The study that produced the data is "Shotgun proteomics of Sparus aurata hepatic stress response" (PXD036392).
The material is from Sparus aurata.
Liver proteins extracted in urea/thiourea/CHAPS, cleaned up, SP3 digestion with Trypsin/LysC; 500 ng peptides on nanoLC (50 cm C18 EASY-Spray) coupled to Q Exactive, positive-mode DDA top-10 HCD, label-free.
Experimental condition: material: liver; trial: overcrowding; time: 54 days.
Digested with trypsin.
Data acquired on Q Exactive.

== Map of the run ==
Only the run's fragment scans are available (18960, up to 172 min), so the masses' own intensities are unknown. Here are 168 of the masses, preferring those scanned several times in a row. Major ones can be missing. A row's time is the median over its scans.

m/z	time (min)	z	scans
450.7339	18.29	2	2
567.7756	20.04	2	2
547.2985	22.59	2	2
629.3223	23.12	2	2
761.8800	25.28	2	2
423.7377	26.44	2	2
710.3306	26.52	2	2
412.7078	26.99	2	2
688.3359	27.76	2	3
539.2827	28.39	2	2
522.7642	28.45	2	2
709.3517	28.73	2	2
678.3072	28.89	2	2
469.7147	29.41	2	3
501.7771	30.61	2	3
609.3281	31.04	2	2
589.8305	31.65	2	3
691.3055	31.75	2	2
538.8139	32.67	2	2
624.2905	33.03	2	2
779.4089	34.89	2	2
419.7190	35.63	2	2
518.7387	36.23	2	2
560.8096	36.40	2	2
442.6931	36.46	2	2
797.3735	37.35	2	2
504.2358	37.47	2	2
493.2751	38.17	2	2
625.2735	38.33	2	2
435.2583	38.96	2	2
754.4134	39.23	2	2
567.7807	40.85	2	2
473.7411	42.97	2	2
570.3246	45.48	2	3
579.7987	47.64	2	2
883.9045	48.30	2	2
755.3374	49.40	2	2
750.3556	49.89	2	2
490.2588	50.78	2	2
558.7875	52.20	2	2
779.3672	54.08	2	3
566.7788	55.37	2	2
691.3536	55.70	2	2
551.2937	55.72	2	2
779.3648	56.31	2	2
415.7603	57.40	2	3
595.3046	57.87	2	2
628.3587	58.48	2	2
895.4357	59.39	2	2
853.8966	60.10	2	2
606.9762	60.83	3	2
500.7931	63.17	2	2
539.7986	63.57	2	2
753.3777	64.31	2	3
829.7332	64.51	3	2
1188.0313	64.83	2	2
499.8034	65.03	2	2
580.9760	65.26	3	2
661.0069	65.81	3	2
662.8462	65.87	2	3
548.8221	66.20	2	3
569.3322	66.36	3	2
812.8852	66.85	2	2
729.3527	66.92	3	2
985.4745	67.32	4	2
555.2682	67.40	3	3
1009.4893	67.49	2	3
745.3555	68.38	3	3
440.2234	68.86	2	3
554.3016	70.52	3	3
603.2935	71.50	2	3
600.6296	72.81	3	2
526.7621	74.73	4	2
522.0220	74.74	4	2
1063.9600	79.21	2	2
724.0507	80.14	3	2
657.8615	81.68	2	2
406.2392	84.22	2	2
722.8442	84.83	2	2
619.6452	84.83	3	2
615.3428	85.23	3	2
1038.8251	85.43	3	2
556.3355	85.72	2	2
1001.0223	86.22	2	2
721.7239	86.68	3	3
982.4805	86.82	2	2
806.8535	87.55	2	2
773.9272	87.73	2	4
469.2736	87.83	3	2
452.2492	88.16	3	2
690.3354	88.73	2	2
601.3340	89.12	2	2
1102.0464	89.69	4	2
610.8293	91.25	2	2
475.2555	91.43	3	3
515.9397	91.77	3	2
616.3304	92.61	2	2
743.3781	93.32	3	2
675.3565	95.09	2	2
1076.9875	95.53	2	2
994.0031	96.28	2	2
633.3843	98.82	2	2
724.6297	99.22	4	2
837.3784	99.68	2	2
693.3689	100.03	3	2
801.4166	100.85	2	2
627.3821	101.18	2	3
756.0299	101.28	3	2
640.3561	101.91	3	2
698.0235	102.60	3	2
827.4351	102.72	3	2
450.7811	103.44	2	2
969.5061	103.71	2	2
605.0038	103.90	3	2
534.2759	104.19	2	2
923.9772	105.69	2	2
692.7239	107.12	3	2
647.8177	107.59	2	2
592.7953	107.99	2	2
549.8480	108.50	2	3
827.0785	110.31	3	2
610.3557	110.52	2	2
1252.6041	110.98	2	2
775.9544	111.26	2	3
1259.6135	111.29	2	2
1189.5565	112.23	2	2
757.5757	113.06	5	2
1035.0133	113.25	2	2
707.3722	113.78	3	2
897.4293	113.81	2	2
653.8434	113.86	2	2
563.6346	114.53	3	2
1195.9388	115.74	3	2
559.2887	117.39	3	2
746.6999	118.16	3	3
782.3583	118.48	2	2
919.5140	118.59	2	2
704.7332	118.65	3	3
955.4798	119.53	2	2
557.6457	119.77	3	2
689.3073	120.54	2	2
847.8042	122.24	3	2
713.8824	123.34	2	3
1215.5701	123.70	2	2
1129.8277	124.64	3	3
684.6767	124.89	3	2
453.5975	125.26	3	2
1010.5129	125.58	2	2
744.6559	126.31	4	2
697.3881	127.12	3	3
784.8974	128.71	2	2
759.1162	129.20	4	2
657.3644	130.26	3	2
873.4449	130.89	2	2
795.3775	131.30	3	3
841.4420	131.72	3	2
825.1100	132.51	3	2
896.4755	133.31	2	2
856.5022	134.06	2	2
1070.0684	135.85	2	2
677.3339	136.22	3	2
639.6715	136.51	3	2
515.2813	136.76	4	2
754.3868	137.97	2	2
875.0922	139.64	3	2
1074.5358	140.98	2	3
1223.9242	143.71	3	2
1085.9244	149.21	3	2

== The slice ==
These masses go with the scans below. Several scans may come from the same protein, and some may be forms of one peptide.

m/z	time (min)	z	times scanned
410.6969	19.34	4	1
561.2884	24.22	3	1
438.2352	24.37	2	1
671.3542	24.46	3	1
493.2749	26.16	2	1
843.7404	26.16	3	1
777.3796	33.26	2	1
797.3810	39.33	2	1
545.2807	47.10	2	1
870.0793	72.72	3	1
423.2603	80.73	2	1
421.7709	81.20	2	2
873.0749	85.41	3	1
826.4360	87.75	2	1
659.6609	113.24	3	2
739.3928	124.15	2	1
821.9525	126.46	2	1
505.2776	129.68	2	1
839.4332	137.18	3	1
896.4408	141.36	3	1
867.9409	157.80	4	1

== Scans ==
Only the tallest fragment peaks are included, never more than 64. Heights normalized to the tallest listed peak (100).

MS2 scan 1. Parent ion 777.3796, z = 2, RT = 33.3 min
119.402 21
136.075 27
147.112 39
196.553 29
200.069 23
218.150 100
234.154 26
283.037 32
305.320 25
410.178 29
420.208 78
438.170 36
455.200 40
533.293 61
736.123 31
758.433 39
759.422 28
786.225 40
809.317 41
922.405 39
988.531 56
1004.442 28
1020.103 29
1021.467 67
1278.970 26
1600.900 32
Marked peaks: 147.112 y1, 218.150 y2, 410.178 a4, 420.208 y4, 438.170 b4, 533.293 y5, 809.317 b7, 922.405 b8, 988.531 y9, 1004.442 b9-NH3, 1021.467 b9
Possible identities:
- ADNHQENLVLSDAK | near certain, 99%

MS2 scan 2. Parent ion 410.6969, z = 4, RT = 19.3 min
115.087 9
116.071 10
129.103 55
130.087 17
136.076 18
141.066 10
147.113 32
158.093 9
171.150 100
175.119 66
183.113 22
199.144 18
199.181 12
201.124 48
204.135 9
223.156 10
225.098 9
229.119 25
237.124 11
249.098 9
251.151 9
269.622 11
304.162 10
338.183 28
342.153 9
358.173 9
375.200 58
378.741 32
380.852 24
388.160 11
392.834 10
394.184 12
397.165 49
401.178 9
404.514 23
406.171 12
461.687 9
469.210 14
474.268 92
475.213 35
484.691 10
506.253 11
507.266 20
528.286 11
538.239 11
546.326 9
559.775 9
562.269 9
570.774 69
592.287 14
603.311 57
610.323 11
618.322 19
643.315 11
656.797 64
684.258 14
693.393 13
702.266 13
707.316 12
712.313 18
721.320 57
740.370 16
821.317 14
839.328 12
Marked peaks: 158.093 y1-NH3, 171.150 a2, 175.119 y1, 199.144 b2, 201.124 int(VE-CO), 229.119 int(VE), 304.162 y2, 358.173 y3-NH3, 375.200 y3, 380.852 y9³⁺, 401.178 int(DER), 474.268 y4, 506.253 y8²⁺, 538.239 int(ERDH), 570.774 y9²⁺, 603.311 y5, 656.797 y11²⁺, 712.313 y12-H2O²⁺, 721.320 y12²⁺, 740.370 y6
Possible identities:
- VVEGDERDHEVAER | near certain, 99%

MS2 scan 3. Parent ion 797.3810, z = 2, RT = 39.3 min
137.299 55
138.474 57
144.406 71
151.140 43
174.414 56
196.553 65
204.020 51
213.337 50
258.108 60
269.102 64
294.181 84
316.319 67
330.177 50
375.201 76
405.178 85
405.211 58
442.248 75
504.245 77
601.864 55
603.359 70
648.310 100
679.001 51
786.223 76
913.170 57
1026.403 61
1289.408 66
Marked peaks: 294.181 y2, 405.178 b4, 504.245 b5
Possible identities:
- VSMSVC[Carbamidomethyl]VWGFFFK | very likely, 90%

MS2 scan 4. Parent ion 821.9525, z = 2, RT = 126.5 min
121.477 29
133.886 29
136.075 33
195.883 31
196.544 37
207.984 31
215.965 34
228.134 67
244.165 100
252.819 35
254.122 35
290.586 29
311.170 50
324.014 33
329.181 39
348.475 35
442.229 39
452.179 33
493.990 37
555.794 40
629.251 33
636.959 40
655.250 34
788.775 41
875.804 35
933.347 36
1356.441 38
Marked peaks: 228.134 b2, 244.165 y2, 311.170 b3-H2O, 329.181 b3
Possible identities:
- LNTVSMWVQLQVPK | toss-up, 60%

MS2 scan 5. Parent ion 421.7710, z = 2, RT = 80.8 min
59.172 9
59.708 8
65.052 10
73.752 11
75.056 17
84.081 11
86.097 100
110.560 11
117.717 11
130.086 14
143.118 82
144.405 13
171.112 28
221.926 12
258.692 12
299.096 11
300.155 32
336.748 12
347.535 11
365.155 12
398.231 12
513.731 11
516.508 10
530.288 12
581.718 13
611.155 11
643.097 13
Marked peaks: 84.081 imm. K-NH3, 86.097 imm. L/I, 130.086 y1-NH3, 143.118 a2, 171.112 b2, 300.155 b3
Possible identities:
- VAELLGIK | toss-up, 55%

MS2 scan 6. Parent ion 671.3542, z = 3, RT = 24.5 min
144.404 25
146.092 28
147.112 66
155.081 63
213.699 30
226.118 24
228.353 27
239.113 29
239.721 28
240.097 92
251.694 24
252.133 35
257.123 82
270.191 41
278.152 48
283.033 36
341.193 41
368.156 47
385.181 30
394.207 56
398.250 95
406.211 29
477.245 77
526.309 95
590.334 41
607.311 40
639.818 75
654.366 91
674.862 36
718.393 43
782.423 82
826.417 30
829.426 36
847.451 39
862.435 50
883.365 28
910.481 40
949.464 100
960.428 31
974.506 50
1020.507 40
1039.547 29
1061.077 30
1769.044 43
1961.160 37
Marked peaks: 147.112 y1, 257.123 int(QQ), 270.191 b2, 278.152 y2, 385.181 int(QQQ), 398.250 b3, 406.211 y3, 477.245 y4, 526.309 b4, 590.334 y5, 654.366 b5, 718.393 y6, 782.423 b6, 829.426 y7-NH3, 910.481 b7, 974.506 y8
Possible identities:
- RLQQQQQQQQQLAQMK | near certain, 99%

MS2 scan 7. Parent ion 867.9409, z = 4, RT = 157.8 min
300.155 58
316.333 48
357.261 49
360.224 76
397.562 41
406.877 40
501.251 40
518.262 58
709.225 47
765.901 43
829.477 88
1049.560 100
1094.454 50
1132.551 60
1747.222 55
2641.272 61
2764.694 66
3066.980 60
Marked peaks: 300.155 b3, 360.224 y4, 518.262 b5, 829.477 y8, 1049.560 y10, 1132.551 b11
Possible identities:
- AVEAFIDSAEVVVIGFLEGEESQGYQELVAAAK | toss-up, 60%

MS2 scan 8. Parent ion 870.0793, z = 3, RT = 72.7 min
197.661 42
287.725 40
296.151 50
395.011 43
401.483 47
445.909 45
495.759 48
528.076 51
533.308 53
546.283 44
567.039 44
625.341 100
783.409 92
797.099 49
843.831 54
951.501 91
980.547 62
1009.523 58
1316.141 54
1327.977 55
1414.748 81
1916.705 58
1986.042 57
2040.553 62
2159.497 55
Marked peaks: 495.759 y12-H2O²⁺, 546.283 y13-H2O²⁺, 625.341 y7, 783.409 y9, 951.501 y11
Possible identities:
- GFTGMQGPPGPAGASGETGPAGTAGPAGPR | toss-up, 60%

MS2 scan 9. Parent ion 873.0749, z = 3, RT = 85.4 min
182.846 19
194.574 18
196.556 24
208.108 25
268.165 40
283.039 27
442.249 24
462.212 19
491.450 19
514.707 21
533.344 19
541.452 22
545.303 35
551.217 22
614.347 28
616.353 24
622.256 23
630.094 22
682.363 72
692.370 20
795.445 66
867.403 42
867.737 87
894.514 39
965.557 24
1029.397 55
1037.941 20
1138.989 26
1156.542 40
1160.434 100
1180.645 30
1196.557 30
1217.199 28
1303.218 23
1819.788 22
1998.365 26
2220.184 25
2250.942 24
Marked peaks: 208.108 b2-H2O, 514.707 b9-H2O²⁺, 545.303 y4, 682.363 y5, 795.445 y6, 867.403 precursor-NH3³⁺, 867.737 precursor-NH3³⁺ iso1, 894.514 y7, 965.557 y8, 1029.397 b9-NH3, 1160.434 b10-NH3, 1180.645 y10, 1196.557 y20²⁺
Possible identities:
- QPSMTDRDDMPYTNAVIHEIQR | very likely, 90%

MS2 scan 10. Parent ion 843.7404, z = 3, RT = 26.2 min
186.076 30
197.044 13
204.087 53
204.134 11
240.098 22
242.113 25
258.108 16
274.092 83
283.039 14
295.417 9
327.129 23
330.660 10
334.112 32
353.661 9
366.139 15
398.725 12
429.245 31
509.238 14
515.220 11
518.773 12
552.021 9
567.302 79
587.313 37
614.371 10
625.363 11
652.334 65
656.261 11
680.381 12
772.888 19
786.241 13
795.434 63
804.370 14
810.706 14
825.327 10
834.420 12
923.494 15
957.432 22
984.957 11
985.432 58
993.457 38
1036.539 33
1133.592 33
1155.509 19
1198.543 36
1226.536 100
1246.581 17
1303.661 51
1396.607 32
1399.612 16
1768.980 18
Marked peaks: 204.134 y2, 242.113 int(GPS), 429.245 y5, 515.220 b5, 518.773 y12²⁺, 567.302 y13²⁺, 625.363 y7, 652.334 y15²⁺, 656.261 b7-NH3, 772.888 y18²⁺, 795.434 y9, 923.494 y11, 957.432 a11, 985.432 b11, 1036.539 y12, 1133.592 y13, 1155.509 b13, 1198.543 a14, 1226.536 b14, 1303.661 y15, 1396.607 b16
Possible identities:
- GDRGETGPSGAP[Oxidation]GAP[Oxidation]GPP[Oxidation]GAP[Oxidation]GPVGPAGK | toss-up, 40%

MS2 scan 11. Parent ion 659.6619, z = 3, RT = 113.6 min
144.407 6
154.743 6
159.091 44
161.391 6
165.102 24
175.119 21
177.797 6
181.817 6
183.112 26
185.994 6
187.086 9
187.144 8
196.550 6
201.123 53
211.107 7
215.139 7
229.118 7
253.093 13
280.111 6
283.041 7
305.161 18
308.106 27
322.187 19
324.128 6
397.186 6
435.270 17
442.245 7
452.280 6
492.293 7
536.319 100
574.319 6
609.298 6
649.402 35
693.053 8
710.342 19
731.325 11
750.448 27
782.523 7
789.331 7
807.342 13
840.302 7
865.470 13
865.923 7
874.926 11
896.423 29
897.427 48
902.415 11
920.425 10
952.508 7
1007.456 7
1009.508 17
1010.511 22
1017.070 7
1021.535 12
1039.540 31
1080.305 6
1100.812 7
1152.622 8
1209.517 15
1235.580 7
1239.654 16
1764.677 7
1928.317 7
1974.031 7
Marked peaks: 159.091 imm. W, 175.119 y1, 187.144 int(TI-CO), 201.123 a2, 211.107 b2-H2O, 215.139 int(TI), 229.118 b2, 253.093 int(DH), 305.161 y2-NH3, 322.187 y2, 324.128 int(ADH), 397.186 b3-H2O, 435.270 y3, 536.319 y4, 649.402 y5, 750.448 y6, 807.342 b7-H2O, 865.470 y7, 865.923 y15-H2O²⁺, 874.926 y15²⁺, 920.425 b8-H2O, 952.508 y8, 1007.456 b9-H2O, 1021.535 y9-H2O, 1039.540 y9, 1152.622 y10, 1209.517 b11-H2O, 1239.654 y11
Possible identities:
- EVWADHSISSDTITLFR | near certain, 99%

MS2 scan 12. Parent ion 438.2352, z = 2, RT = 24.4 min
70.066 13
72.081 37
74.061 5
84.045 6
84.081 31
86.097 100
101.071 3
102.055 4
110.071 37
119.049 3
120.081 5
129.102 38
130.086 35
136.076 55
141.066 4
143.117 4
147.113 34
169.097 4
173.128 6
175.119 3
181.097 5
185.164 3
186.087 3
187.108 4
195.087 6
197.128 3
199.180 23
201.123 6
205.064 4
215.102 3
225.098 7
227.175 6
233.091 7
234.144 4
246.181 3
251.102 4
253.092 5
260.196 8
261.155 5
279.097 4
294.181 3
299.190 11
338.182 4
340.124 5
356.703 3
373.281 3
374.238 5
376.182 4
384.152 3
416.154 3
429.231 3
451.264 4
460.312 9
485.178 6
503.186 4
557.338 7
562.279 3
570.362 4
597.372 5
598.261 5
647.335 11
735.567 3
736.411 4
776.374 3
Marked peaks: 84.081 imm. K-NH3, 86.097 imm. L/I, 110.071 imm. H, 129.102 y1-H2O, 130.086 y1-NH3, 136.076 imm. Y, 147.113 y1, 173.128 int(SL-CO), 199.180 int(LL-CO), 201.123 int(SL), 225.098 int(HS), 227.175 int(LL), 251.102 a2, 253.092 int(DH), 260.196 y2, 279.097 b2, 299.190 y5²⁺, 338.182 int(HSL), 340.124 int(DHS), 356.703 y6²⁺, 373.281 y3, 416.154 b3, 429.231 precursor-H2O²⁺, 451.264 int(HSLL), 460.312 y4, 485.178 b4-H2O, 503.186 b4, 597.372 y5, 598.261 b5-H2O
Possible identities:
- YDHSLLK | near certain, 99%

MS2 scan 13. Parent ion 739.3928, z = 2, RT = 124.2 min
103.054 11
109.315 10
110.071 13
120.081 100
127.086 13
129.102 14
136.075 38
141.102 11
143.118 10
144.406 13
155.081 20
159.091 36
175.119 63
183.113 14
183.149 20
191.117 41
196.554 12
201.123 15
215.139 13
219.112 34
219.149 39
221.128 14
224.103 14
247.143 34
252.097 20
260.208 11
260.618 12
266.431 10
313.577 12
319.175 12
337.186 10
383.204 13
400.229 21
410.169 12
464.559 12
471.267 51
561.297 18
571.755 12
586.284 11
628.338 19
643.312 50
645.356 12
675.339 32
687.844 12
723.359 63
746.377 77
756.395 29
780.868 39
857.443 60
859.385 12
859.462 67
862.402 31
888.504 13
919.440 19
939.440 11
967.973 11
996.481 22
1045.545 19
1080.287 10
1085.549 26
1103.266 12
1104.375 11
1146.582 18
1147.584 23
Marked peaks: 120.081 imm. F, 159.091 imm. W, 175.119 y1, 191.117 a2, 219.112 b2, 561.297 y5, 675.339 y6, 746.377 y7, 859.462 y8, 1045.545 y9, 1146.582 y10, 1147.584 y10 iso1
Possible identities:
- AFITWLANGDTIR | near certain, 99%

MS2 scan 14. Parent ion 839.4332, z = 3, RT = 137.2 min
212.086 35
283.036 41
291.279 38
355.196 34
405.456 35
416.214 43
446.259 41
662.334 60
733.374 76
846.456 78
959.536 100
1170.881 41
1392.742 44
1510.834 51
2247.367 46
Marked peaks: 416.214 b5, 446.259 y4, 662.334 y6, 733.374 y7, 846.456 y8, 959.536 y9
Possible identities:
- GGTVTAANASGVSDGAAAVLIASEDALK | toss-up, 60%

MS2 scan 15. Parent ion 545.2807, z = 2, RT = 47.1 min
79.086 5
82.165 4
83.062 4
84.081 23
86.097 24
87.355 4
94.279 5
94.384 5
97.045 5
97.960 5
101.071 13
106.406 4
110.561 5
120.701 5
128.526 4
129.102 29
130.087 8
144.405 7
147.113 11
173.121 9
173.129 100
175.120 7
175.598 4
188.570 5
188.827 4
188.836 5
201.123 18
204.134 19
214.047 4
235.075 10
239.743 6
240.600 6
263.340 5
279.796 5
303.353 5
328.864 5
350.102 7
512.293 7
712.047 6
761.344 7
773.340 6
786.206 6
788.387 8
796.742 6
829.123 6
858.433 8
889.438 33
Marked peaks: none made
Possible identities: unassigned

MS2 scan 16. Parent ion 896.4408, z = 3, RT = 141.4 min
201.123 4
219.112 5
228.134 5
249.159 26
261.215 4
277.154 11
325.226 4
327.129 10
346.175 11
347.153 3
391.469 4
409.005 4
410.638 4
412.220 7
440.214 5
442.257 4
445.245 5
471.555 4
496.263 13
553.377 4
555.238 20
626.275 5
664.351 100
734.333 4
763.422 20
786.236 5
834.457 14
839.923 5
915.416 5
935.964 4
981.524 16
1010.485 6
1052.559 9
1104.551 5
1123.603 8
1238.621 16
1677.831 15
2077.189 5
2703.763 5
Marked peaks: 201.123 int(IS), 219.112 int(AF), 228.134 int(NI), 249.159 a2, 277.154 b2, 327.129 int(PDN), 346.175 b3-H2O, 440.214 int(IPDN), 445.245 b4-H2O, 496.263 y4, 555.238 int(PDNID), 626.275 int(PDNIDA), 664.351 y6, 763.422 y7, 834.457 y8, 981.524 y9, 1010.485 b9, 1052.559 y10, 1123.603 y11, 1238.621 y12, 1677.831 y16
Possible identities:
- YISVGFDDIPDNIDAAFAVPAPSHR | very likely, 90%

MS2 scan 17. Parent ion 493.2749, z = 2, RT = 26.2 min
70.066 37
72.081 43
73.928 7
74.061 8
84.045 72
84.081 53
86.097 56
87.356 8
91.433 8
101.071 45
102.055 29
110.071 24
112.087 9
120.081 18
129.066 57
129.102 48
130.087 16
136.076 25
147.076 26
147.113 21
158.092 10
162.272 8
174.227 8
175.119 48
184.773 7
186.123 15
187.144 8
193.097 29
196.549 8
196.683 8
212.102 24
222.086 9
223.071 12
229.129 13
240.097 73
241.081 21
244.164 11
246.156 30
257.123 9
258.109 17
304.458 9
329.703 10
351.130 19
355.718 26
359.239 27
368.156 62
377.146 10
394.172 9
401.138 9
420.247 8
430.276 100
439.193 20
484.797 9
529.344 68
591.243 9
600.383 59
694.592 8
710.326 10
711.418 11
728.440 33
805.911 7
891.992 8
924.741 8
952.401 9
Marked peaks: 72.081 imm. V, 84.045 imm. E-H2O, 86.097 imm. L/I, 101.071 imm. Q, 102.055 a1, 112.087 imm. R-NH3, 158.092 y1-NH3, 175.119 y1, 229.129 y2-NH3, 240.097 b2-H2O, 241.081 b2-NH3, 246.156 y2, 257.123 int(QQ), 258.109 b2, 359.239 y3, 368.156 b3-H2O, 430.276 y4, 439.193 b4-H2O, 529.344 y5, 600.383 y6, 711.418 y7-NH3, 728.440 y7
Possible identities:
- EQQAVALAR | near certain, 99%

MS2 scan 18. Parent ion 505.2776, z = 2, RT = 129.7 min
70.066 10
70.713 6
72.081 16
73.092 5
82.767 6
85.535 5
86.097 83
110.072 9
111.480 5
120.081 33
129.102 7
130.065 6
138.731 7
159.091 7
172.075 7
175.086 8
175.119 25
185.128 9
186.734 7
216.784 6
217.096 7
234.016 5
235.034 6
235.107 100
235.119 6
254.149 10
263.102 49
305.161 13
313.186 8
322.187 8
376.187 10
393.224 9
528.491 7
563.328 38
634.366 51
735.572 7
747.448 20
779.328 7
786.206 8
Marked peaks: 86.097 imm. L/I, 120.081 imm. F, 175.119 y1, 185.128 int(LA), 235.107 a2, 263.102 b2, 305.161 y2-NH3, 313.186 int(AGLA), 322.187 y2, 376.187 b3, 393.224 y3, 563.328 y5, 634.366 y6, 747.448 y7
Possible identities:
- DFLAGLAFR | near certain, 99%

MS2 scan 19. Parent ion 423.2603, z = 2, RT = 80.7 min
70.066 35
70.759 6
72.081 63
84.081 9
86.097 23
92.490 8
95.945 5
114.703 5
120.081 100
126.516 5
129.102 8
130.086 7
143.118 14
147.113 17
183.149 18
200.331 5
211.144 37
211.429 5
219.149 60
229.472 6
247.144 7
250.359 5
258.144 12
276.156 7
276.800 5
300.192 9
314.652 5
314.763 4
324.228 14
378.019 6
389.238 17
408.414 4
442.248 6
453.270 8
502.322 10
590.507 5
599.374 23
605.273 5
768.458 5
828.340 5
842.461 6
Marked peaks: 70.066 imm. P, 72.081 imm. V, 84.081 imm. K-NH3, 86.097 imm. L/I, 120.081 imm. F, 129.102 y1-H2O, 130.086 y1-NH3, 147.113 y1, 183.149 int(PL-CO), 211.144 int(PL), 219.149 a2, 247.144 b2, 258.144 y2-H2O, 276.156 y2, 300.192 y5²⁺, 324.228 int(PLL), 389.238 y3, 453.270 int(PLLE), 502.322 y4, 599.374 y5
Possible identities:
- VFPLLEK | very likely, 95%

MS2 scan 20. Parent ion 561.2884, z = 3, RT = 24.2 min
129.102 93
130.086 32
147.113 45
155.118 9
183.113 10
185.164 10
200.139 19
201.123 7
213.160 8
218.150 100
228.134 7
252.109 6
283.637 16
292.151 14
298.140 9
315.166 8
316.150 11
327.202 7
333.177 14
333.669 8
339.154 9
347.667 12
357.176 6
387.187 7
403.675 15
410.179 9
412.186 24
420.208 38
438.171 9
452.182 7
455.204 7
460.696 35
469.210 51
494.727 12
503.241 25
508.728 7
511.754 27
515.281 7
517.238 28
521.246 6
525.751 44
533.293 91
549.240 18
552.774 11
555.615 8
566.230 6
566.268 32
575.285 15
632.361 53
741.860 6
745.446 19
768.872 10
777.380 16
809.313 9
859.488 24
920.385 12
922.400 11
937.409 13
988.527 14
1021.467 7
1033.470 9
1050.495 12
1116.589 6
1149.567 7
Compared with scan 1, the neutral mass is about 128.10 Da heavier. Shared peaks include that scan's y1, y2, y4, y5 and y9. Moved by the same mass: that scan's b4 to 566.268 (b5 here), b7 to 937.409 (b8 here), b8 to 1050.495 (b9 here), b9 to 1149.567 (b10 here).
Marked peaks: 129.102 y1-H2O, 130.086 y1-NH3, 147.113 y1, 183.113 b2-NH3, 185.164 int(LV-CO), 200.139 b2, 201.123 y2-NH3, 213.160 int(LV), 218.150 y2, 228.134 int(NL), 252.109 int(NH), 283.637 b5²⁺, 298.140 b3-NH3, 315.166 b3, 316.150 y3-NH3, 327.202 int(NLV), 333.177 y3, 339.154 b6-NH3²⁺, 347.667 b6²⁺, 357.176 int(ENL), 387.187 int(LSDA), 403.675 b7-NH3²⁺, 412.186 b7²⁺, 420.208 y4, 438.171 int(ADNH), 460.696 b8-NH3²⁺, 469.210 b8²⁺, 515.281 y5-H2O, 517.238 b9-NH3²⁺, 525.751 b9²⁺, 533.293 y5, 549.240 b5-NH3, 555.615 precursor-NH3³⁺, 566.268 b5, 575.285 b10²⁺, 632.361 y6, 741.860 y13²⁺, 745.446 y7, 768.872 y14-NH3²⁺, 777.380 y14²⁺, 859.488 y8, 920.385 b8-NH3, 937.409 b8, 988.527 y9, 1033.470 b9-NH3, 1050.495 b9, 1116.589 y10, 1149.567 b10
Possible identities:
- KADNHQENLVLSDAK | near certain, 99%

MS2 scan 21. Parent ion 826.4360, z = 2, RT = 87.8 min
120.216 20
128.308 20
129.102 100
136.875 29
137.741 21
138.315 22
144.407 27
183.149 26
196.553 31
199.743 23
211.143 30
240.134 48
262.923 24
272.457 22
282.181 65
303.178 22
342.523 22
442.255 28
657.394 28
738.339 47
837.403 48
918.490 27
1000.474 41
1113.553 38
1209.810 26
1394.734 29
Marked peaks: 129.102 y1-H2O, 240.134 b2-H2O, 282.181 int(PLA), 657.394 int(PLALYV), 738.339 y6, 837.403 y7, 1000.474 y8, 1113.553 y9, 1394.734 y12
Possible identities:
- EKPLALYVFSQDNK | very likely, 90%

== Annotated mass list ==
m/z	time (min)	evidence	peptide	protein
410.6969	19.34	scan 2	VVEGDERDHEVAER	f9b
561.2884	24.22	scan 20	KADNHQENLVLSDAK	erp27
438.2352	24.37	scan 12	YDHSLLK	fga
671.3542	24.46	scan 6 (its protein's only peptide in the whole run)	RLQQQQQQQQQLAQMK	GIGYF2 (rests on one peptide)
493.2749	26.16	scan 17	EQQAVALAR	aldh3a2b
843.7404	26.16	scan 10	GDRGETGPSGAP[Oxidation]GAP[Oxidation]GPP[Oxidation]GAP[Oxidation]GPVGPAGK (only a guess)	col1a1a, if the peptide is right
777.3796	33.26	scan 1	ADNHQENLVLSDAK	erp27
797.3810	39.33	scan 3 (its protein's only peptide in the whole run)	VSMSVC[Carbamidomethyl]VWGFFFK	CDH13 (rests on one peptide)
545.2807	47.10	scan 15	not assigned	-
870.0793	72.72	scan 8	GFTGMQGPPGPAGASGETGPAGTAGPAGPR (uncertain)	col1a1a, if the peptide is right
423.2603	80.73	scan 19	VFPLLEK	PAH
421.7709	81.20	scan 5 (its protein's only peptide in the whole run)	VAELLGIK (uncertain)	FRMD1, if the peptide is right (rests on one peptide)
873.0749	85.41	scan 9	QPSMTDRDDMPYTNAVIHEIQR	Cytochrome P450 2J6-like (A0A671W4Q3)
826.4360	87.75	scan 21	EKPLALYVFSQDNK	aldh3a2b
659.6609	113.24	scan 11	EVWADHSISSDTITLFR	erp27
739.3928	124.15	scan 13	AFITWLANGDTIR	TBL2
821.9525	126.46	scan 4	LNTVSMWVQLQVPK (uncertain)	PSME1, if the peptide is right
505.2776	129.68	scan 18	DFLAGLAFR	PAH
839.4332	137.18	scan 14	GGTVTAANASGVSDGAAAVLIASEDALK (uncertain)	ACAA2, if the peptide is right
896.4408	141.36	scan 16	YISVGFDDIPDNIDAAFAVPAPSHR	VTN
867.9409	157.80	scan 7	AVEAFIDSAEVVVIGFLEGEESQGYQELVAAAK (uncertain)	erp27, if the peptide is right

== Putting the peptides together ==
- Scans 1, 11 and 20: 3 peptides of Endoplasmic reticulum resident protein 27 (erp27, A0A671YHN1). These scans cover residues 77-108 of its 254 residues. Scan 7 may belong here too.
- Scans 17 and 21: 2 peptides of Aldehyde dehydrogenase (aldh3a2b, A0A671W9Z7). These scans cover residues 4-12 and 359-372 of its 507 residues.
- Scans 18 and 19: 2 peptides of Phenylalanine-4-hydroxylase (PAH, A0A671WTF0). These scans cover residues 218-224 and 262-270 of its 489 residues.